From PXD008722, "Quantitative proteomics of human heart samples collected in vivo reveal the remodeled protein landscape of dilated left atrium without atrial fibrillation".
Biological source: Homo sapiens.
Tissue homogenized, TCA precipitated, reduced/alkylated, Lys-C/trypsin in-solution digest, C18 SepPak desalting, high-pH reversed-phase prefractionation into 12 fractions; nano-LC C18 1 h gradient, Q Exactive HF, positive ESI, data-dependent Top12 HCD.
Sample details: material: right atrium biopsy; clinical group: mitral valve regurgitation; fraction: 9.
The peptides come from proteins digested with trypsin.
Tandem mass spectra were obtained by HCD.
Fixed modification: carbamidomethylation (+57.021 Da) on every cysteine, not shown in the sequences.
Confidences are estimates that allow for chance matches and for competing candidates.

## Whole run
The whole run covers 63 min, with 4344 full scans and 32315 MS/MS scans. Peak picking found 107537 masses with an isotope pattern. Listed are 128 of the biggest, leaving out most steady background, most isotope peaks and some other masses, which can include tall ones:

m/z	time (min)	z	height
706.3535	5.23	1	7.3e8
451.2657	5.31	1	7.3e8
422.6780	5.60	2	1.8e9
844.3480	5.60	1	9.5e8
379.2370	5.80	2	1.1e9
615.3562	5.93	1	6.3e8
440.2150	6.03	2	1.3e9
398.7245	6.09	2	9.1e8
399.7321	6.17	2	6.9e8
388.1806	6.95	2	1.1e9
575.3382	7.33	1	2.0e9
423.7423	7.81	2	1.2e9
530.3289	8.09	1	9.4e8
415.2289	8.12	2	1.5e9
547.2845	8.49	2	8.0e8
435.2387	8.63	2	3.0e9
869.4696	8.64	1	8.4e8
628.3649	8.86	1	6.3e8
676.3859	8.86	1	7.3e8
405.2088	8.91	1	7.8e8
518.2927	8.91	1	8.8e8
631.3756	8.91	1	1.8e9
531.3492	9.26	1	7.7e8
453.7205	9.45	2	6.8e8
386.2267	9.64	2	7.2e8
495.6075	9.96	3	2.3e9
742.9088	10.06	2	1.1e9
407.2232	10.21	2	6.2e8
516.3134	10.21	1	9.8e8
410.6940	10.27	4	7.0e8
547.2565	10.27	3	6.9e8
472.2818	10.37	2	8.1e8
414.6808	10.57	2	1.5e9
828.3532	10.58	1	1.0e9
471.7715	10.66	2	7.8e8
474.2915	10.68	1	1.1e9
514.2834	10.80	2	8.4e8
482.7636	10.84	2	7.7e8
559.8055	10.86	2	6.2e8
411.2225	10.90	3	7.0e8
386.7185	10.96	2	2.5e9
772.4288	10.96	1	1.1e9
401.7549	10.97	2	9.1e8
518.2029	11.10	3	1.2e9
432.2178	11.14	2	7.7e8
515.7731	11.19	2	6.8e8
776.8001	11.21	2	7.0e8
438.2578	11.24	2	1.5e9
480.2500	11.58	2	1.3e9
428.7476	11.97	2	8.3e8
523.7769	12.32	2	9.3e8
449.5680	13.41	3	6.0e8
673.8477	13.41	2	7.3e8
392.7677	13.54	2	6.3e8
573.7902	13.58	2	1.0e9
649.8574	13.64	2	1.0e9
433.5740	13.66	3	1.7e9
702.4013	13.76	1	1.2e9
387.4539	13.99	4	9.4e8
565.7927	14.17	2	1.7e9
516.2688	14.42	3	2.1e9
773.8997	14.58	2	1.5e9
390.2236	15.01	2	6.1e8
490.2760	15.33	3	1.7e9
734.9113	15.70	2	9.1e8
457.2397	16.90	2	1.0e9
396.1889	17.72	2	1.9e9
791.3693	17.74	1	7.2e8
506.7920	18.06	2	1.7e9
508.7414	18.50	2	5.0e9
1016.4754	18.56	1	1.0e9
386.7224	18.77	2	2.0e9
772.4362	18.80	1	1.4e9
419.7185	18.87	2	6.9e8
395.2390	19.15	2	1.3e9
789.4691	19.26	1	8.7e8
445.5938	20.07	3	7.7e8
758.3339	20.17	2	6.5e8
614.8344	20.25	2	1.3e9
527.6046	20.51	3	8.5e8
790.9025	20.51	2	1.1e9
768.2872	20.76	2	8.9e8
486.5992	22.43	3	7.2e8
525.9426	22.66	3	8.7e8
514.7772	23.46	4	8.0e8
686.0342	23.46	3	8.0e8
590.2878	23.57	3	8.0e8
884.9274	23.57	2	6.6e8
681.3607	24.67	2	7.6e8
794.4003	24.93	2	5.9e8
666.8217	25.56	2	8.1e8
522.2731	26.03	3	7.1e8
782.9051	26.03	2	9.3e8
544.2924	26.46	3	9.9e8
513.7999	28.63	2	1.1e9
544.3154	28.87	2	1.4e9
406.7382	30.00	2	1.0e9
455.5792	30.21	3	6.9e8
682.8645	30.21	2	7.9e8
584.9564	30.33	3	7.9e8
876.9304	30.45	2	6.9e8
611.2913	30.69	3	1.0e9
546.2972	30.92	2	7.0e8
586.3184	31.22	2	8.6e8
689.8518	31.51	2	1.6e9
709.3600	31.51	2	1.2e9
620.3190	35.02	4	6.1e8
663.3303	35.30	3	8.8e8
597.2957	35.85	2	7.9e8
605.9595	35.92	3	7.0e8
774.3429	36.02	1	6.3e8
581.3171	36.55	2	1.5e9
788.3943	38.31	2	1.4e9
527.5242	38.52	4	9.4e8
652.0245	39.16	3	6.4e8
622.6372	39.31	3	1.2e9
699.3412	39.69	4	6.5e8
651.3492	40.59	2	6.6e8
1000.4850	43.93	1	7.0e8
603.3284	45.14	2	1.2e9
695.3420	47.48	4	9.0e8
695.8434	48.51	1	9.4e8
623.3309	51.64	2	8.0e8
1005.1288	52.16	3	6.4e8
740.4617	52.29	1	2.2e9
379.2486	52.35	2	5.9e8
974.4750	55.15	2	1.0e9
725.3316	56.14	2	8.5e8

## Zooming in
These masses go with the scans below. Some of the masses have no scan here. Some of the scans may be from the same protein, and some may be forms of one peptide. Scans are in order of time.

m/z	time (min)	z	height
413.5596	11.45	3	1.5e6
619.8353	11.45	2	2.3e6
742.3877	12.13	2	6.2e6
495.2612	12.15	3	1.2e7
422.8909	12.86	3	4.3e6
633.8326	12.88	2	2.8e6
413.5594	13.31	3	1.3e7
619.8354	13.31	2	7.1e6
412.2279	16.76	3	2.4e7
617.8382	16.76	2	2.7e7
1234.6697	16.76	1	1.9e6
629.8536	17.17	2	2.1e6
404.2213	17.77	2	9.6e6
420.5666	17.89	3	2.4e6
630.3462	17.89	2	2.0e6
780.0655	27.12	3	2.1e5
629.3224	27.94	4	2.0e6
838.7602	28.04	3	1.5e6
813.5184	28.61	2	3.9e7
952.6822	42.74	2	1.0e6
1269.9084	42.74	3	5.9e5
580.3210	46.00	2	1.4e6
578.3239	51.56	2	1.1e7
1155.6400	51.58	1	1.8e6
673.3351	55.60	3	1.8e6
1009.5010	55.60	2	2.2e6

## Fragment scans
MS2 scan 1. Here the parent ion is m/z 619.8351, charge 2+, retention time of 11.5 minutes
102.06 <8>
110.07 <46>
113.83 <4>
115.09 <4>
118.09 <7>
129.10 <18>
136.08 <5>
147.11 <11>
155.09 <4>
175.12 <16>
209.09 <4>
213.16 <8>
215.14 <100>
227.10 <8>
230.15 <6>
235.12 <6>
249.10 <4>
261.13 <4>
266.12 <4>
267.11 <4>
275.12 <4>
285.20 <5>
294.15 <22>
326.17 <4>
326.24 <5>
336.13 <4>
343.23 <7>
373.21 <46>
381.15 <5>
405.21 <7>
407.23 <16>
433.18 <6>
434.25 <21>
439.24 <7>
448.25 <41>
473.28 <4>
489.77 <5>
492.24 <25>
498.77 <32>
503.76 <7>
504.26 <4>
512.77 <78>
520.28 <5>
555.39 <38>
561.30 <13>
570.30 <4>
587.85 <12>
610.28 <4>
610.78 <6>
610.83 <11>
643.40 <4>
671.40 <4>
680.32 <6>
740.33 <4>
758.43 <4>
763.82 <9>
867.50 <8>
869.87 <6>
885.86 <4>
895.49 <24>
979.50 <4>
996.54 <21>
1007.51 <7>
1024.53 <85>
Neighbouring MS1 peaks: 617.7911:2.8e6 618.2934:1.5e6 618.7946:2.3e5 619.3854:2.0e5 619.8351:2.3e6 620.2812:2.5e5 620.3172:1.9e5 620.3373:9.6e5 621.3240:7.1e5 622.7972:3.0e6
What each peak is: [(118.09, "y1 +V"), (215.14, "y2 +P"), (285.20, "b2 +RK"), (671.40, "b5 +PVW(+3.99)"), (758.43, "b6 +S"), (895.49, "b7 +H"), (448.25, "b7^2"), (1024.53, "b8 +E"), (512.77, "b8^2"), (561.30, "b9^2 +P"), (326.17, "y3-18"), (740.33, "y6-18"), (439.24, "b7-18^2"), (1007.51, "b8-17"), (503.76, "b8-18^2"), (504.26, "b8-17^2"), (643.40, "a5"), (867.50, "a7"), (996.54, "a8"), (610.83, "precursor-18^2"), (209.09, "internal-EP-18"), (227.10, "internal-EP"), (249.10, "internal-HE-18"), (267.11, "internal-HE"), (102.06, "E immonium"), (110.07, "H immonium")]
Matches:
#1 RKPVW(+3.99)SHEPV (90%)

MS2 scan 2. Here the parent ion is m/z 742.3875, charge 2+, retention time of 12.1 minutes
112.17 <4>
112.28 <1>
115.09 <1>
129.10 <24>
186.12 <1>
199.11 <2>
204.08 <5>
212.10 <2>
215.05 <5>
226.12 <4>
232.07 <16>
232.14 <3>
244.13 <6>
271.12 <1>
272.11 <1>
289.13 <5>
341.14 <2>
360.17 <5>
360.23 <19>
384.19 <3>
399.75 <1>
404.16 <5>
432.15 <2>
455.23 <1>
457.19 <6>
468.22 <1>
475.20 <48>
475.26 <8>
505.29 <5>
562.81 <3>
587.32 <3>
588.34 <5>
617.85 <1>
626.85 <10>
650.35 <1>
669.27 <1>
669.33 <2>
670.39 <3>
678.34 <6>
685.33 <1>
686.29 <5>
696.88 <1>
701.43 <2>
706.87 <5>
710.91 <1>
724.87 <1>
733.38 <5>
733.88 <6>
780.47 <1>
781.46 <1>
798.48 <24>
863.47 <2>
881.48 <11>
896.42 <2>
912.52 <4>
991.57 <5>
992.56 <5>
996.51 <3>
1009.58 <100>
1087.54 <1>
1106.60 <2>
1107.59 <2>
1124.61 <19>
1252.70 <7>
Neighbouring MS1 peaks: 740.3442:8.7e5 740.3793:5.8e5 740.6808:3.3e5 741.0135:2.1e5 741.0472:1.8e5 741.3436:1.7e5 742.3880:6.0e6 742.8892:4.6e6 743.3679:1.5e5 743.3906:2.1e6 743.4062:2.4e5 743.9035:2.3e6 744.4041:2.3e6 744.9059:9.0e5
What each peak is: [(360.23, "y3 +GRK"), (475.26, "y4 +D"), (588.34, "y5 +I"), (701.43, "y6 +I"), (798.48, "y7 +P"), (399.75, "y7^2"), (912.52, "y8 +N"), (1009.58, "y9 +P"), (505.29, "y9^2"), (1124.61, "y10 +D"), (562.81, "y10^2"), (1252.70, "y11 +K"), (626.85, "y11^2"), (706.87, "y12^2 +C"), (232.07, "b2 +AC"), (360.17, "b3 +K"), (475.20, "b4 +D"), (686.29, "b6 +PN"), (896.42, "b8 +PI"), (669.33, "b12^2"), (129.10, "y1-18"), (780.47, "y7-18"), (781.46, "y7-17"), (991.57, "y9-18"), (992.56, "y9-17"), (1106.60, "y10-18"), (617.85, "y11-18^2"), (457.19, "b4-18"), (669.27, "b6-17"), (204.08, "a2"), (733.38, "precursor-18^2"), (733.88, "precursor-17^2"), (212.10, "internal-PN"), (244.13, "internal-KD"), (289.13, "internal-CK"), (404.16, "internal-CKD"), (455.23, "internal-KDPN"), (650.35, "internal-PNPIID")]
Matches:
#1 ACKDPNPIIDGRK (99%)

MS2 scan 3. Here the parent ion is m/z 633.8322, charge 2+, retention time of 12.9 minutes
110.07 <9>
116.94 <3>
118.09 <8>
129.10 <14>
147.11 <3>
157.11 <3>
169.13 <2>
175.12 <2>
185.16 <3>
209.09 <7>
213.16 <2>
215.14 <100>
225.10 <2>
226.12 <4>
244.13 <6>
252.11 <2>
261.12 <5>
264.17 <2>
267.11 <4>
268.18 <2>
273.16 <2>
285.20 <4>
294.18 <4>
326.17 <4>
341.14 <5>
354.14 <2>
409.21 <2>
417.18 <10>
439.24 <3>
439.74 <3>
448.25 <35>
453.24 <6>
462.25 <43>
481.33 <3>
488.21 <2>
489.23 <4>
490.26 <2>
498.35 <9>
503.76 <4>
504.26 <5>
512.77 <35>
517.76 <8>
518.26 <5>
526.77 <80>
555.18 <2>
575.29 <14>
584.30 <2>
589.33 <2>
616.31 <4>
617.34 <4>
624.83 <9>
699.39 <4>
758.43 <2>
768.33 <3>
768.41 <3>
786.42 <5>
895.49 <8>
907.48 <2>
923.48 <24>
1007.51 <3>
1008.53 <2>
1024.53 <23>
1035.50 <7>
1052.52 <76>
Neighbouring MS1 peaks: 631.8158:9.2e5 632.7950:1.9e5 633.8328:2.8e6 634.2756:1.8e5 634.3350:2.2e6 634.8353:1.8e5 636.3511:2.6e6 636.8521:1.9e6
Compared with scan 1, the neutral mass is about 27.99 Da heavier. Recurring here: scan 1's b2, y1 and y2. Moved by the same mass, divided by the ion's charge: that scan's b5 to 699.39, b6 to 786.42, b7 to 923.48, b7^2 to 462.25, b8 to 1052.52.
What each peak is: [(118.09, "y1 +V"), (215.14, "y2 +P"), (285.20, "b2 +RK"), (481.33, "b4 +PV"), (699.39, "b5 +W(+31.99)"), (786.42, "b6 +S"), (923.48, "b7 +H"), (462.25, "b7^2"), (1052.52, "b8 +E"), (526.77, "b8^2"), (575.29, "b9^2 +P"), (326.17, "y3-18"), (768.33, "y6-18"), (268.18, "b2-17"), (768.41, "b6-18"), (453.24, "b7-18^2"), (1035.50, "b8-17"), (517.76, "b8-18^2"), (518.26, "b8-17^2"), (758.43, "a6"), (895.49, "a7"), (1024.53, "a8"), (624.83, "precursor-18^2"), (225.10, "internal-SH"), (267.11, "internal-HE"), (354.14, "internal-SHE"), (110.07, "H immonium")]
Matches:
#1 RKPVW(+31.99)SHEPV (90%)

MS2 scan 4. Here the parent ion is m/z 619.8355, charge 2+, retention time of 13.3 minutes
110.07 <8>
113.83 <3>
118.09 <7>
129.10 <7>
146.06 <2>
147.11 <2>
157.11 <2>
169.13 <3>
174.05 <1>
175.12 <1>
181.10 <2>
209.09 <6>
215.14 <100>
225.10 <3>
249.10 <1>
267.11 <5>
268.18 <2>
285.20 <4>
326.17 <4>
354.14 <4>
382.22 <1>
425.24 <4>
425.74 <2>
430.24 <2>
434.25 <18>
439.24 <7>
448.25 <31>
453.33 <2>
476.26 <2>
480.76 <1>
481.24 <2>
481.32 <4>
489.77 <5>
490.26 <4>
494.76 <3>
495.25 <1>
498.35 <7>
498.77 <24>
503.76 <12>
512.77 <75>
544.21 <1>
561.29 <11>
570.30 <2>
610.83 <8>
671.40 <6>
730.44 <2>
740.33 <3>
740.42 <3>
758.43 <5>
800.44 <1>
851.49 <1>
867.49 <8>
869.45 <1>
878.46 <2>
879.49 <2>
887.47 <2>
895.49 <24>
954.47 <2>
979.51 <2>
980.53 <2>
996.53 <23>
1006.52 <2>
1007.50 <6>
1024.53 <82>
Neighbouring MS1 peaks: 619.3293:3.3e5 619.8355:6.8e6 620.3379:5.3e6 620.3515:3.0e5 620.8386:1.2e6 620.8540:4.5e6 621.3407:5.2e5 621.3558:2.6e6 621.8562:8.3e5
The same precursor as scan 1, but 2 min later. Recurring here: that scan's b6, b7, b7^2, b8, b8^2, b9^2, y1 and y2.
What each peak is: [(118.09, "y1 +V"), (215.14, "y2 +P"), (481.24, "y4 +HE"), (954.47, "y8"), (285.20, "b2 +RK"), (481.32, "b4 +PV"), (671.40, "b5 +W(+3.99)"), (758.43, "b6 +S"), (895.49, "b7 +H"), (448.25, "b7^2"), (1024.53, "b8 +E"), (512.77, "b8^2"), (561.29, "b9^2 +P"), (326.17, "y3-18"), (740.33, "y6-18"), (268.18, "b2-17"), (740.42, "b6-18"), (878.46, "b7-17"), (439.24, "b7-18^2"), (1006.52, "b8-18"), (1007.50, "b8-17"), (503.76, "b8-18^2"), (453.33, "a4"), (730.44, "a6"), (867.49, "a7"), (996.53, "a8"), (610.83, "precursor-18^2"), (225.10, "internal-SH"), (249.10, "internal-HE-18"), (267.11, "internal-HE"), (354.14, "internal-SHE"), (544.21, "internal-W(+3.99)SHE"), (110.07, "H immonium")]
Matches:
#1 RKPVW(+3.99)SHEPV (90%)

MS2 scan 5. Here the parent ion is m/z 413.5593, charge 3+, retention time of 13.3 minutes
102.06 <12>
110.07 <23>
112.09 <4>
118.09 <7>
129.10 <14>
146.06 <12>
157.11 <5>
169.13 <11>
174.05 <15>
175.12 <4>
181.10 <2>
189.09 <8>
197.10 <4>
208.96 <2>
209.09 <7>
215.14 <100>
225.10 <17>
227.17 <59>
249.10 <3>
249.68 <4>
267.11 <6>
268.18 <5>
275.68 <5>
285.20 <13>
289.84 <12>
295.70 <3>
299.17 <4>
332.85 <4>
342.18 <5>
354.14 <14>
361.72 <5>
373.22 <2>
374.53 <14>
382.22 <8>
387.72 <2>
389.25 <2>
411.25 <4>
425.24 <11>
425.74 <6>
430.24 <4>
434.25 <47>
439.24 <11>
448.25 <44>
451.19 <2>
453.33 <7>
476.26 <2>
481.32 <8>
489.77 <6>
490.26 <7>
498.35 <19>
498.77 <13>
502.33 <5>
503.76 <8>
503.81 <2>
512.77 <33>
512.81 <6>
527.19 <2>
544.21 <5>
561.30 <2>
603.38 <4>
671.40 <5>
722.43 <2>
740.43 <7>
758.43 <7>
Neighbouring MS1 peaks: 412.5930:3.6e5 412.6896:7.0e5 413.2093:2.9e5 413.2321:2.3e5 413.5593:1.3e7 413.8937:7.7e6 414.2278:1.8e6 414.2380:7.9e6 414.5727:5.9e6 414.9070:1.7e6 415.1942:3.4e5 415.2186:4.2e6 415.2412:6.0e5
The same neutral mass as scan 4, in a different charge state and at about the same time. Shared peaks include scan 4's b4, b5, b6, b7^2, b8^2, b9^2, y1 and y2.
What each peak is: [(118.09, "y1 +V"), (215.14, "y2 +P"), (285.20, "b2 +RK"), (481.32, "b4 +PV"), (671.40, "b5 +W(+3.99)"), (758.43, "b6 +S"), (448.25, "b7^2 +H"), (512.77, "b8^2 +E"), (561.30, "b9^2 +P"), (268.18, "b2-17"), (439.24, "b7-18^2"), (503.76, "b8-18^2"), (453.33, "a4"), (354.14, "internal-SHE"), (451.19, "internal-SHEP"), (544.21, "internal-W(+3.99)SHE"), (102.06, "E immonium"), (110.07, "H immonium"), (112.09, "R-17 immonium")]
Matches:
#1 RKPVW(+3.99)SHEPV (90%)

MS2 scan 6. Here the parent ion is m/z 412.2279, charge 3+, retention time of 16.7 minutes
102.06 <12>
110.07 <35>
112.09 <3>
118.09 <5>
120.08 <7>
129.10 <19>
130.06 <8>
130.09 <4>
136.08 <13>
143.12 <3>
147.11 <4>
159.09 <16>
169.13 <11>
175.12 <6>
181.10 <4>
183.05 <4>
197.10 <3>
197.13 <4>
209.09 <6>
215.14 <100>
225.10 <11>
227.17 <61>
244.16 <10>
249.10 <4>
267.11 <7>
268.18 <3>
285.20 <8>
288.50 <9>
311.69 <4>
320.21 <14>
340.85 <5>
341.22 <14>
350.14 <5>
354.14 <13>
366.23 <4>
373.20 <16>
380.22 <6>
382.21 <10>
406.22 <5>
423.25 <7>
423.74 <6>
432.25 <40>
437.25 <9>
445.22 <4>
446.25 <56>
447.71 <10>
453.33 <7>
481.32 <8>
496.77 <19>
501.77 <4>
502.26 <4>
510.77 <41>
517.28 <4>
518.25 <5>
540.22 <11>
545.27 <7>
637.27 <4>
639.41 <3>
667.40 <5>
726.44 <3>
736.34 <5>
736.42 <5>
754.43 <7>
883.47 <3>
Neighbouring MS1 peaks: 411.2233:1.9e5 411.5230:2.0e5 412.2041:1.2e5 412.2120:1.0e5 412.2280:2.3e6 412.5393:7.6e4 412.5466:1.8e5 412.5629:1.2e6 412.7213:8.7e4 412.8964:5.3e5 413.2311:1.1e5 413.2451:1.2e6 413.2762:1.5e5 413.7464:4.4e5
Against scan 1, the neutral mass is about 3.99 Da lighter. The peaks in common include scan 1's b2, y1 and y2. Shifted by that mass, divided by the ion's charge: scan 1's b5 to 667.40, b6 to 754.43, b7^2 to 446.25, b8^2 to 510.77.
What each peak is: [(118.09, "y1 +V"), (215.14, "y2 +P"), (285.20, "b2 +RK"), (481.32, "b4 +PV"), (667.40, "b5 +W"), (754.43, "b6 +S"), (446.25, "b7^2 +H"), (510.77, "b8^2 +E"), (197.13, "y2-18"), (736.34, "y6-18"), (268.18, "b2-17"), (736.42, "b6-18"), (437.25, "b7-18^2"), (501.77, "b8-18^2"), (502.26, "b8-17^2"), (453.33, "a4"), (639.41, "a5"), (726.44, "a6"), (406.22, "precursor-18^3"), (197.10, "internal-SH-28"), (225.10, "internal-SH"), (249.10, "internal-HE-18"), (267.11, "internal-HE"), (354.14, "internal-SHE"), (540.22, "internal-WSHE"), (102.06, "E immonium"), (110.07, "H immonium"), (112.09, "R-17 immonium"), (159.09, "W immonium")]
Matches:
#1 RKPVWSHEPV (99%)

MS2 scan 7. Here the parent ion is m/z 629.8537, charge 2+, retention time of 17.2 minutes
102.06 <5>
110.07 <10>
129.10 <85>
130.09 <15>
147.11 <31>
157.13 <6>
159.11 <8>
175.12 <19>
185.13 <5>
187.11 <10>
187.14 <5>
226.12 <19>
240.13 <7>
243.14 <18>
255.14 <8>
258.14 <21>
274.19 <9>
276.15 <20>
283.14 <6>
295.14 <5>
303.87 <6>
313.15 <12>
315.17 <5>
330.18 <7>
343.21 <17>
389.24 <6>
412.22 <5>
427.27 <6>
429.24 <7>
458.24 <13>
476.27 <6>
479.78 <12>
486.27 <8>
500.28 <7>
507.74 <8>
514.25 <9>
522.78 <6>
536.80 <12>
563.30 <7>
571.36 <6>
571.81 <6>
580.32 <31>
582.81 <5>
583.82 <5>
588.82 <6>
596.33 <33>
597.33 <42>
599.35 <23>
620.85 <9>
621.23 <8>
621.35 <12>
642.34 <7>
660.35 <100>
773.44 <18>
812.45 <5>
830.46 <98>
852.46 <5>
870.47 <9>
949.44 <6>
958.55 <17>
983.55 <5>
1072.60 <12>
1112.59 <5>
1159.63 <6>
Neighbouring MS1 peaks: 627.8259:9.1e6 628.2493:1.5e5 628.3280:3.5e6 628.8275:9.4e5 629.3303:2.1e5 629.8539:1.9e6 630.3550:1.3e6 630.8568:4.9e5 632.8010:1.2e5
What each peak is: [(147.11, "y1 +K"), (276.15, "y2 +E"), (389.24, "y3 +I"), (476.27, "y4 +S"), (563.30, "y5 +S"), (660.35, "y6 +P"), (773.44, "y7 +L"), (830.46, "y8 +G"), (958.55, "y9 +K"), (479.78, "y9^2"), (1072.60, "y10 +N"), (536.80, "y10^2"), (1159.63, "y11 +S"), (580.32, "y11^2"), (187.11, "b2 +VS"), (429.24, "b4 +NK"), (486.27, "b5 +G"), (599.35, "b6 +L"), (870.47, "b9 +PSS"), (983.55, "b10 +I"), (1112.59, "b11 +E"), (129.10, "y1-18"), (130.09, "y1-17"), (258.14, "y2-18"), (642.34, "y6-18"), (812.45, "y8-18"), (571.81, "y11-17^2"), (283.14, "b3-18"), (412.22, "b4-17"), (852.46, "b9-18"), (159.11, "a2"), (571.36, "a6"), (620.85, "precursor-18^2"), (243.14, "internal-NK"), (330.18, "internal-SNK"), (514.25, "internal-PSSIE"), (102.06, "E immonium")]
Matches:
#1 VSNKGLPSSIEK (99%)

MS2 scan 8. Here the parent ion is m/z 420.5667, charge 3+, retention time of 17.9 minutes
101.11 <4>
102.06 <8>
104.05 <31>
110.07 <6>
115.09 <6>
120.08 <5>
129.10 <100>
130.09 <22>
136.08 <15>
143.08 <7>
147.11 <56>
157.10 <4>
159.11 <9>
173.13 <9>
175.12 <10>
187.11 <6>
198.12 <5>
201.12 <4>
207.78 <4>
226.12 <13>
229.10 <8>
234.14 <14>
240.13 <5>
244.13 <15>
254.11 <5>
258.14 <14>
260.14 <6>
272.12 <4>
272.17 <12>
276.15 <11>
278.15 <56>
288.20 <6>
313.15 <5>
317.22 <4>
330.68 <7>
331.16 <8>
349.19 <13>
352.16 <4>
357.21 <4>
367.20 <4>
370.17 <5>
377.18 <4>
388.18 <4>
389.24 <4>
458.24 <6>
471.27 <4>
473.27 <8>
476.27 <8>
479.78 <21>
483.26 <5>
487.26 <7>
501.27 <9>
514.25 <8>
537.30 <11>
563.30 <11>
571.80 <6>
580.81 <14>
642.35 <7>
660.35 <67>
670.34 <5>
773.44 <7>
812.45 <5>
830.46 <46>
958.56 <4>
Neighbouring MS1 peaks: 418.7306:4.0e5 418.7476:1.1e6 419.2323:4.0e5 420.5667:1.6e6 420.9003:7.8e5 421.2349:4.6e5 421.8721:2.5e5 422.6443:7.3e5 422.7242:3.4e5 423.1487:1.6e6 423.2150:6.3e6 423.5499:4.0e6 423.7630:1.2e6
Against scan 7, this peptide measures about 0.99 Da heavier. The peaks in common include that scan's y3, y4, y5, y6, y7, y8, y9 and y9^2. Shifted by that mass, divided by the ion's charge: scan 7's y10^2 to 537.30, y11^2 to 580.81.
What each peak is: [(147.11, "y1 +K"), (276.15, "y2 +E"), (389.24, "y3 +I"), (476.27, "y4 +S"), (563.30, "y5 +S"), (660.35, "y6 +P"), (330.68, "y6^2"), (773.44, "y7 +L"), (830.46, "y8 +G"), (958.56, "y9 +K"), (479.78, "y9^2"), (537.30, "y10^2 +N(+0.98)"), (580.81, "y11^2 +S"), (187.11, "b2 +VS"), (244.13, "b5^2 +N(+0.98)KG"), (129.10, "y1-18"), (130.09, "y1-17"), (258.14, "y2-18"), (642.35, "y6-18"), (812.45, "y8-18"), (471.27, "y9-17^2"), (571.80, "y11-18^2"), (159.11, "a2"), (173.13, "internal-SI-28"), (201.12, "internal-SI"), (254.11, "internal-PSS-18"), (272.12, "internal-PSS"), (313.15, "internal-SN(+0.98)K-18"), (331.16, "internal-SN(+0.98)K"), (388.18, "internal-SN(+0.98)KG"), (514.25, "internal-PSSIE"), (101.11, "K immonium"), (102.06, "E immonium")]
Matches:
#1 VSN(+0.98)KGLPSSIEK (99%)

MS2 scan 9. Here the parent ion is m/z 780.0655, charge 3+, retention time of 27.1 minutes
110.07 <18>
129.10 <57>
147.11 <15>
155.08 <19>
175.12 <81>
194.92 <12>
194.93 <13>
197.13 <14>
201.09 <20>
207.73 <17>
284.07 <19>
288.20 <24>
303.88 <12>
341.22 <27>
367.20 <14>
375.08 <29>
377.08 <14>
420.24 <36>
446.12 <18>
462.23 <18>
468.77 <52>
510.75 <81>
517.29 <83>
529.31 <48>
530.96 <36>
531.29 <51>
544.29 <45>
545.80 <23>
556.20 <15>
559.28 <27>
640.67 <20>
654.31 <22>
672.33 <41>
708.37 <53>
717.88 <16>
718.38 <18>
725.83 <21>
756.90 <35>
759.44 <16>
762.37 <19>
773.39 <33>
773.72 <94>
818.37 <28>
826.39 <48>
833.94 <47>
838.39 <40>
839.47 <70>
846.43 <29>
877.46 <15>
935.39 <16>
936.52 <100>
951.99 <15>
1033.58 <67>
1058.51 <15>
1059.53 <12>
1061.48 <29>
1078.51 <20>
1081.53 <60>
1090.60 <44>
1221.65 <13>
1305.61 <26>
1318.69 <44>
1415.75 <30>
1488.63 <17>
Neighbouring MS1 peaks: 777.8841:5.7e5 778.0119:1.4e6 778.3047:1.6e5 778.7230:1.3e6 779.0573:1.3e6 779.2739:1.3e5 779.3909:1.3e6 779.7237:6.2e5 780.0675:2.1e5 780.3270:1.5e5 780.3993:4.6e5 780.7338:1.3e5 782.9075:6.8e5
What each peak is: [(175.12, "y1 +R"), (839.47, "y8"), (420.24, "y8^2"), (936.52, "y9 +P"), (468.77, "y9^2"), (1033.58, "y10 +P"), (517.29, "y10^2"), (1090.60, "y11 +G"), (545.80, "y11^2"), (1221.65, "y12 +M"), (1318.69, "y13 +P"), (1415.75, "y14 +P"), (708.37, "y14^2"), (756.90, "y15^2 +P"), (833.94, "y17^2 +PG"), (877.46, "y18^2 +S"), (197.13, "b2 +VP"), (826.39, "b9"), (1305.61, "b14"), (654.31, "b7-18"), (155.08, "internal-PG")]
Matches:
#1 VPASETSPGPPPMGPPPPSSKAPR (98%)

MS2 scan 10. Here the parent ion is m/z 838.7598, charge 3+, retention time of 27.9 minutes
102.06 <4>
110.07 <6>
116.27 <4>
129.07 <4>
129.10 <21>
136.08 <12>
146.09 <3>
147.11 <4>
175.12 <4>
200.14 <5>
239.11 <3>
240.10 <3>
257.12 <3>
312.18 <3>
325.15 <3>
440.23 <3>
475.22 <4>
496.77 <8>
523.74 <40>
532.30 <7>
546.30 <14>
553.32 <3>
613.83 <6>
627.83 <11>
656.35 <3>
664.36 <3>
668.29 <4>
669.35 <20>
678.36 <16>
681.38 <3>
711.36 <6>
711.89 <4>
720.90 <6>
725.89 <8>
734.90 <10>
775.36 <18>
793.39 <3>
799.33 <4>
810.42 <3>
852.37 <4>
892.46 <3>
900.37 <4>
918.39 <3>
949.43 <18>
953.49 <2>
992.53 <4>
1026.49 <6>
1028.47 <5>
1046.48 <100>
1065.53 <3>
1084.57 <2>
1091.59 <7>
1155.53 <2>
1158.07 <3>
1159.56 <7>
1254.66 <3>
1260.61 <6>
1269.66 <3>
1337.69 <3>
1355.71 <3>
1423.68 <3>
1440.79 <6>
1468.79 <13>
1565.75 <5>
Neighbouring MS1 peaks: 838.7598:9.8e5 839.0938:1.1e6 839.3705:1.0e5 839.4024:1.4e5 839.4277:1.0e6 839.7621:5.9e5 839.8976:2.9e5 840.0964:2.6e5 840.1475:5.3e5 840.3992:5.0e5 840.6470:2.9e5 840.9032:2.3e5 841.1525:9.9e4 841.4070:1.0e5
What each peak is: [(147.11, "y1 +K"), (852.37, "y7"), (949.43, "y8 +P"), (475.22, "y8^2"), (1046.48, "y9 +P"), (523.74, "y9^2"), (1159.56, "y10 +L"), (1260.61, "y11 +T"), (1423.68, "y12 +Y"), (1065.53, "y18^2"), (1158.07, "y20^2 +GQ"), (200.14, "b2 +AK"), (992.53, "b9"), (496.77, "b9^2"), (1091.59, "b10 +V"), (546.30, "b10^2"), (1254.66, "b11 +Y"), (627.83, "b11^2"), (1355.71, "b12 +T"), (678.36, "b12^2"), (1468.79, "b13 +L"), (734.90, "b13^2"), (129.10, "y1-18"), (1028.47, "y9-18"), (1337.69, "b12-18"), (669.35, "b12-18^2"), (725.89, "b13-18^2"), (1440.79, "a13"), (668.29, "internal-PPSQEE"), (102.06, "E immonium"), (136.08, "Y immonium")]
Matches:
#1 AKGQPREPQVYTLPPSQEEMTK (90%)

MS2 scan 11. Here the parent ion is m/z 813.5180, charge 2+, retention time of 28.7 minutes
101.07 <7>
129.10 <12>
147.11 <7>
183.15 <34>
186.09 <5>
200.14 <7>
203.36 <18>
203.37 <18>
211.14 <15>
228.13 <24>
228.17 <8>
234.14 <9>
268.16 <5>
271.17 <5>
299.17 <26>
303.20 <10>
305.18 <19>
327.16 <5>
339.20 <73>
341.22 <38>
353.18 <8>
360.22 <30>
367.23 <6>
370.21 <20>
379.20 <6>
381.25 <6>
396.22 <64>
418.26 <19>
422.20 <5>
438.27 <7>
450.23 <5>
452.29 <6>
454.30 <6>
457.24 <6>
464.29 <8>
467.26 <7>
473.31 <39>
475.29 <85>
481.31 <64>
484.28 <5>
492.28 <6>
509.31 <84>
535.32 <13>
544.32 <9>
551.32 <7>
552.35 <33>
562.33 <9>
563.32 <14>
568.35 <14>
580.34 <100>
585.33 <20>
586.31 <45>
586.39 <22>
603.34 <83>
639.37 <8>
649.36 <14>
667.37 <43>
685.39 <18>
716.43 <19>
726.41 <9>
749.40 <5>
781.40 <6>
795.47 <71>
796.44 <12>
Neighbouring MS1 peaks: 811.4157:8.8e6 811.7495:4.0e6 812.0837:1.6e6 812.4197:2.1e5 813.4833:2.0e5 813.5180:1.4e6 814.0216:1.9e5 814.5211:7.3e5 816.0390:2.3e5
What each peak is: no assignments
Matches: no reliable match

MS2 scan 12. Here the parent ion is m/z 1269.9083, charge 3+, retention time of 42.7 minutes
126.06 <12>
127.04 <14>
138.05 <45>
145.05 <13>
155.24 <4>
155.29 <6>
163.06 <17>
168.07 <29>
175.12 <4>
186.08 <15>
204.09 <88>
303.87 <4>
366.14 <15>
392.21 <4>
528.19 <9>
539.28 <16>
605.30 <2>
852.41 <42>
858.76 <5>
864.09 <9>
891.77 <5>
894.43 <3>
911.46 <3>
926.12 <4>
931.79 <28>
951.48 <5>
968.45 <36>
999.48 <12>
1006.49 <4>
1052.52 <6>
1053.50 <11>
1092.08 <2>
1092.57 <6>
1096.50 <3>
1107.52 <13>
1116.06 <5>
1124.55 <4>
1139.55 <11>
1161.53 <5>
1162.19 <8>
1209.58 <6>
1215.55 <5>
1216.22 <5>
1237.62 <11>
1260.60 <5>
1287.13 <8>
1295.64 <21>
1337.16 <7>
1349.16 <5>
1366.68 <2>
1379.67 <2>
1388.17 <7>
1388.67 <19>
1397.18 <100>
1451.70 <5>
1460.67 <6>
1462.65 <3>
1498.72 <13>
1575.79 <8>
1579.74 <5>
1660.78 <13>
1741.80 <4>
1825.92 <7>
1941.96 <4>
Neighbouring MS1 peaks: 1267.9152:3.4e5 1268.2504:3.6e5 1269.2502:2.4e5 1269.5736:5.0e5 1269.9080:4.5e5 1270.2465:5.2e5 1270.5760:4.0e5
What each peak is: [(392.21, "y4"), (539.28, "y5 +F"), (852.41, "y8 +PTD"), (951.48, "y9 +V"), (1052.52, "y10 +T"), (1139.55, "y11 +S"), (605.30, "b5"), (968.45, "b8 +TFD"), (1096.50, "b10 +GA"), (1209.58, "b11 +L"), (138.05, "HexNAc fragment oxonium"), (168.07, "HexNAc-2H2O oxonium"), (186.08, "HexNAc-H2O oxonium"), (204.09, "HexNAc oxonium"), (366.14, "HexHexNAc oxonium"), (528.19, "Hex2HexNAc oxonium"), (864.09, "Y0^3"), (931.79, "Y1^3"), (999.48, "Y2^3"), (1053.50, "Y3^3"), (1107.52, "Y4^3"), (1161.53, "Y5^3"), (1295.64, "Y0^2"), (1397.18, "Y1^2"), (1498.72, "Y2^2"), (1579.74, "Y3^2"), (1660.78, "Y4^2"), (1741.80, "Y5^2")]
Matches:
#1 GRDIYTFDGALN(+1216.42)KSTVPTDFSSAK at M+1 (90%)

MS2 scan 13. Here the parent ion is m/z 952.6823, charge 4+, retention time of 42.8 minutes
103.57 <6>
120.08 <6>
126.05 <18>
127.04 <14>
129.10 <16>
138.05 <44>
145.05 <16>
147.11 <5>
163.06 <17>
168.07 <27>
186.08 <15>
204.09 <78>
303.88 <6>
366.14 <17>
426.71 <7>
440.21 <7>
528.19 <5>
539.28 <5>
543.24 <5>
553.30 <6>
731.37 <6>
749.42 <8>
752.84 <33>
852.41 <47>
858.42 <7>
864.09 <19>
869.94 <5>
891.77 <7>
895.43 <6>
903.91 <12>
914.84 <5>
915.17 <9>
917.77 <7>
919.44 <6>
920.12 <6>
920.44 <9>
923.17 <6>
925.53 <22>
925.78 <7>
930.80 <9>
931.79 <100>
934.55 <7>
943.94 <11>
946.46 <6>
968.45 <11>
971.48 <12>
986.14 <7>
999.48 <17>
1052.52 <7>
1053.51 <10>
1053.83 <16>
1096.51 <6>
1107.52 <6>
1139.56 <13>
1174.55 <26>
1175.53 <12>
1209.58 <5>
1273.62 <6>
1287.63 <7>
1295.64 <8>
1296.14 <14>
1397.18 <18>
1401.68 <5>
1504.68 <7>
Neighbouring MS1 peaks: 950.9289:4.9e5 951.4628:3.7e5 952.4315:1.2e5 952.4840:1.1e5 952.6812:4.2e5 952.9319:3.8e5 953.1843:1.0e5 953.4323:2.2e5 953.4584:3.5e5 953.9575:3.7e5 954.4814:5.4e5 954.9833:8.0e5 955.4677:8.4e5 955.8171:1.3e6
What each peak is: [(147.11, "y1 +K"), (539.28, "y5"), (852.41, "y8 +PTD"), (426.71, "y8^2"), (1052.52, "y10 +TV"), (1139.56, "y11 +S"), (968.45, "b8"), (1096.51, "b10 +GA"), (1209.58, "b11 +L"), (869.94, "b16^2"), (129.10, "y1-18"), (138.05, "HexNAc fragment oxonium"), (168.07, "HexNAc-2H2O oxonium"), (186.08, "HexNAc-H2O oxonium"), (204.09, "HexNAc oxonium"), (366.14, "HexHexNAc oxonium"), (528.19, "Hex2HexNAc oxonium"), (864.09, "Y0^3"), (931.79, "Y1^3"), (999.48, "Y2^3"), (1053.51, "Y3^3"), (1107.52, "Y4^3"), (1295.64, "Y0^2"), (1397.18, "Y1^2"), (120.08, "F immonium"), (1296.14, "Y0^2+i")]
Matches:
#1 GRDIYTFDGALN(+1216.42)KSTVPTDFSSAK at M+1 (90%)

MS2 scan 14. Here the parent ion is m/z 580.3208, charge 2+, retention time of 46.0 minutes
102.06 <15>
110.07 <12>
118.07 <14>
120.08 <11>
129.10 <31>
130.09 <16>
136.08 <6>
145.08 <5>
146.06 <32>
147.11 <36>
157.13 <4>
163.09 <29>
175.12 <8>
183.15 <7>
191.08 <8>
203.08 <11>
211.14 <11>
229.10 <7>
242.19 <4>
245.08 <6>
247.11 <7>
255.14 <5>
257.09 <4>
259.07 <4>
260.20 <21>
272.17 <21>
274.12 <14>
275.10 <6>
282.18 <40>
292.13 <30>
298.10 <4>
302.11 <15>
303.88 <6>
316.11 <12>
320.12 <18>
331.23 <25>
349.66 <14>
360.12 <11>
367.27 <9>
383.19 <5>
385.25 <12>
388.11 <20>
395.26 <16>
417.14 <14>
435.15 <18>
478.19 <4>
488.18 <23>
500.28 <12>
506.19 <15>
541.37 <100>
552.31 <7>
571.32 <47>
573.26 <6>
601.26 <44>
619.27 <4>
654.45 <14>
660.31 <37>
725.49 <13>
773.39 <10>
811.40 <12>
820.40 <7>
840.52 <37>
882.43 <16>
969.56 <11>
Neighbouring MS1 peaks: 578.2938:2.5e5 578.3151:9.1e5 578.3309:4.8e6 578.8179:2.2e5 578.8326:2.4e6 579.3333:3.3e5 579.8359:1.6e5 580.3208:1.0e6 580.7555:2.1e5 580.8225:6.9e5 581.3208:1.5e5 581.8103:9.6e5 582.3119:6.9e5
What each peak is: [(147.11, "y1 +K"), (260.20, "y2 +L"), (331.23, "y3 +A"), (541.37, "y5 +PL"), (654.45, "y6 +I"), (725.49, "y7 +A"), (840.52, "y8 +D"), (969.56, "y9 +E"), (320.12, "b2 +W(+3.99)E"), (435.15, "b3 +D"), (506.19, "b4 +A"), (619.27, "b5 +I"), (129.10, "y1-18"), (130.09, "y1-17"), (242.19, "y2-18"), (302.11, "b2-18"), (417.14, "b3-18"), (488.18, "b4-18"), (601.26, "b5-18"), (811.40, "b7-18"), (882.43, "b8-18"), (163.09, "a1"), (292.13, "a2"), (478.19, "a4"), (571.32, "precursor-18^2"), (183.15, "internal-IP-28"), (211.14, "internal-IP"), (245.08, "internal-ED"), (282.18, "internal-AIP"), (298.10, "internal-EDA-18"), (316.11, "internal-EDA"), (395.26, "internal-AIPL"), (102.06, "E immonium")]
Matches:
#1 W(+3.99)EDAIPLALK (90%)

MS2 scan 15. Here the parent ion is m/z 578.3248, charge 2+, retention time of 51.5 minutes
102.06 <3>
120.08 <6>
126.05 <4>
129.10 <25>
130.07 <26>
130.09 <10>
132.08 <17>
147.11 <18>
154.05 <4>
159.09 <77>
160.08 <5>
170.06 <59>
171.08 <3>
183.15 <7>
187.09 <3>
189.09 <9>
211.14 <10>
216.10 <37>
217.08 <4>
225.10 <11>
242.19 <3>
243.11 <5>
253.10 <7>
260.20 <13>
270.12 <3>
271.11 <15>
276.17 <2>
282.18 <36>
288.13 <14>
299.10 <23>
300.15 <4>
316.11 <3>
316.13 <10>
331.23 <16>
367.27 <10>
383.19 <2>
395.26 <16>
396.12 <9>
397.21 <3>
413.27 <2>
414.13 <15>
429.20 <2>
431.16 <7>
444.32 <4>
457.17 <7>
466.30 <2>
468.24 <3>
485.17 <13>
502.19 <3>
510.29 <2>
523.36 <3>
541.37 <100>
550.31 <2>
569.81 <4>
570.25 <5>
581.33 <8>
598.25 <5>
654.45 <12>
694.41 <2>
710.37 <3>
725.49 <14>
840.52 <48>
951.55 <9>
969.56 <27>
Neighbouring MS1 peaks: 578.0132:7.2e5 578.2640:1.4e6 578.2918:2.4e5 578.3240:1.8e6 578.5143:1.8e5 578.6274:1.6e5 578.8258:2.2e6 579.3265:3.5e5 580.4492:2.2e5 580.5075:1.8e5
Relative to scan 14, the neutral mass is about 3.99 Da lighter. The peaks in common include scan 14's y1, y2, y3, y5, y6, y7, y8 and y9. Moved by the same mass: that scan's b2 to 316.13, b3 to 431.16, b4 to 502.19.
What each peak is: [(147.11, "y1 +K"), (260.20, "y2 +L"), (331.23, "y3 +A"), (444.32, "y4 +L"), (541.37, "y5 +P"), (654.45, "y6 +I"), (725.49, "y7 +A"), (840.52, "y8 +D"), (969.56, "y9 +E"), (316.13, "b2 +WE"), (431.16, "b3 +D"), (502.19, "b4 +A"), (129.10, "y1-18"), (130.09, "y1-17"), (242.19, "y2-18"), (951.55, "y9-18"), (288.13, "a2"), (569.81, "precursor-17^2"), (183.15, "internal-IP-28"), (211.14, "internal-IP"), (282.18, "internal-AIP"), (300.15, "internal-DAI"), (316.11, "internal-EDA"), (395.26, "internal-AIPL"), (397.21, "internal-DAIP"), (429.20, "internal-EDAI"), (102.06, "E immonium"), (159.09, "W immonium")]
Matches:
#1 WEDAIPLALK (99%)

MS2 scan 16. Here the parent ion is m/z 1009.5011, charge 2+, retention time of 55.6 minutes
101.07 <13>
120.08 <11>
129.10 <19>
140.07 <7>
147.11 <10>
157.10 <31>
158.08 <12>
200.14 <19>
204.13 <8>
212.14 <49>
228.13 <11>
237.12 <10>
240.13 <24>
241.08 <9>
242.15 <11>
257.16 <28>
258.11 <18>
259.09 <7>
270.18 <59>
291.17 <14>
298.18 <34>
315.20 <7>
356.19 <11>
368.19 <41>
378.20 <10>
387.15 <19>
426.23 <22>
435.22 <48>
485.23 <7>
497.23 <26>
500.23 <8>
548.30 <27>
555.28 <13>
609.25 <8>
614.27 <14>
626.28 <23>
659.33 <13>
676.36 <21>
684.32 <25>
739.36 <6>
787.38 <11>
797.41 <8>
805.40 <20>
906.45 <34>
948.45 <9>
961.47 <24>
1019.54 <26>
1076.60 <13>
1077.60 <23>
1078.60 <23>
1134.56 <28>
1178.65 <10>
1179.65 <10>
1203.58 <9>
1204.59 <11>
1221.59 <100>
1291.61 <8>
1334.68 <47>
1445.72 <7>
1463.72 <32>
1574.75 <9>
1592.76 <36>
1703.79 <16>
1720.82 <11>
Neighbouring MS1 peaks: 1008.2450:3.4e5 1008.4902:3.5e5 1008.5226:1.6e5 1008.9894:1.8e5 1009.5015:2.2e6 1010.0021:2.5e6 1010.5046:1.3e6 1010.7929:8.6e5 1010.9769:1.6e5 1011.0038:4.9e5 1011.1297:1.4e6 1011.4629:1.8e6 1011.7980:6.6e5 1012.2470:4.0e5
What each peak is: [(147.11, "y1 +K"), (204.13, "y2 +G"), (1204.59, "y11"), (1291.61, "y12 +S"), (228.13, "b2 +NL"), (356.19, "b3 +Q"), (485.23, "b4 +E"), (614.27, "b5 +E"), (129.10, "y1-18"), (200.14, "a2"), (101.07, "Q immonium")]
Matches:
#1 NLQEEISDLTEQIAETGK (90%)

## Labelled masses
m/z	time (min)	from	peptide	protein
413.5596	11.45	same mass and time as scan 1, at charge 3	RKPVW(+3.99)SHEPV	ECHDC3
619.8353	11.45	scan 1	RKPVW(+3.99)SHEPV	ECHDC3
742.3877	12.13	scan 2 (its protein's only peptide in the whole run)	ACKDPNPIIDGRK	RBM24 (or a close relative) (rests on one peptide)
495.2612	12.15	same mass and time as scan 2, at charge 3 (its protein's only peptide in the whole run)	ACKDPNPIIDGRK	RBM24 (or a close relative) (rests on one peptide)
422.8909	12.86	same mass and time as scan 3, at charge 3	RKPVW(+31.99)SHEPV	ECHDC3
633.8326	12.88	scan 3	RKPVW(+31.99)SHEPV	ECHDC3
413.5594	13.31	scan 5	RKPVW(+3.99)SHEPV	ECHDC3
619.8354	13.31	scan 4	RKPVW(+3.99)SHEPV	ECHDC3
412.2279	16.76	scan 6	RKPVWSHEPV	ECHDC3
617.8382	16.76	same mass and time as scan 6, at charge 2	RKPVWSHEPV	ECHDC3
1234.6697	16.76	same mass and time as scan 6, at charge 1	RKPVWSHEPV	ECHDC3
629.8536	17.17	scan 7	VSNKGLPSSIEK	IGHG4
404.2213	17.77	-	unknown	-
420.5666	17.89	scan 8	VSN(+0.98)KGLPSSIEK	IGHG4
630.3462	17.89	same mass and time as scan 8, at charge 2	VSN(+0.98)KGLPSSIEK	IGHG4
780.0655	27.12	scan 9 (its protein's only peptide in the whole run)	VPASETSPGPPPMGPPPPSSKAPR	SRA1 (rests on one peptide)
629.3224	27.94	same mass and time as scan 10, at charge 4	AKGQPREPQVYTLPPSQEEMTK	IGHG4
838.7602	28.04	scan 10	AKGQPREPQVYTLPPSQEEMTK	IGHG4
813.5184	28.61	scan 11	unknown	-
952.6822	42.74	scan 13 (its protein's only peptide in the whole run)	GRDIYTFDGALN(+1216.42)KSTVPTDFSSAK at M+1	CD47 (rests on one peptide)
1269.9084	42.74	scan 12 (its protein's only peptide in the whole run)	GRDIYTFDGALN(+1216.42)KSTVPTDFSSAK at M+1	CD47 (rests on one peptide)
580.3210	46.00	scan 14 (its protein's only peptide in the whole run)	W(+3.99)EDAIPLALK	LTA4H (rests on one peptide)
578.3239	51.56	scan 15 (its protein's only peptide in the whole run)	WEDAIPLALK	LTA4H (rests on one peptide)
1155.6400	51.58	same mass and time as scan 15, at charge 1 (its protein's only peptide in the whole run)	WEDAIPLALK	LTA4H (rests on one peptide)
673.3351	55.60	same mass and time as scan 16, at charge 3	NLQEEISDLTEQIAETGK	MYH13
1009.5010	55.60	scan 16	NLQEEISDLTEQIAETGK	MYH13

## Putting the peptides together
- Scans 7, 8 and 10: 2 peptides of Immunoglobulin heavy constant gamma 4 (IGHG4, P01861). These scans cover residues 203-214 and 219-240 of its 396 residues.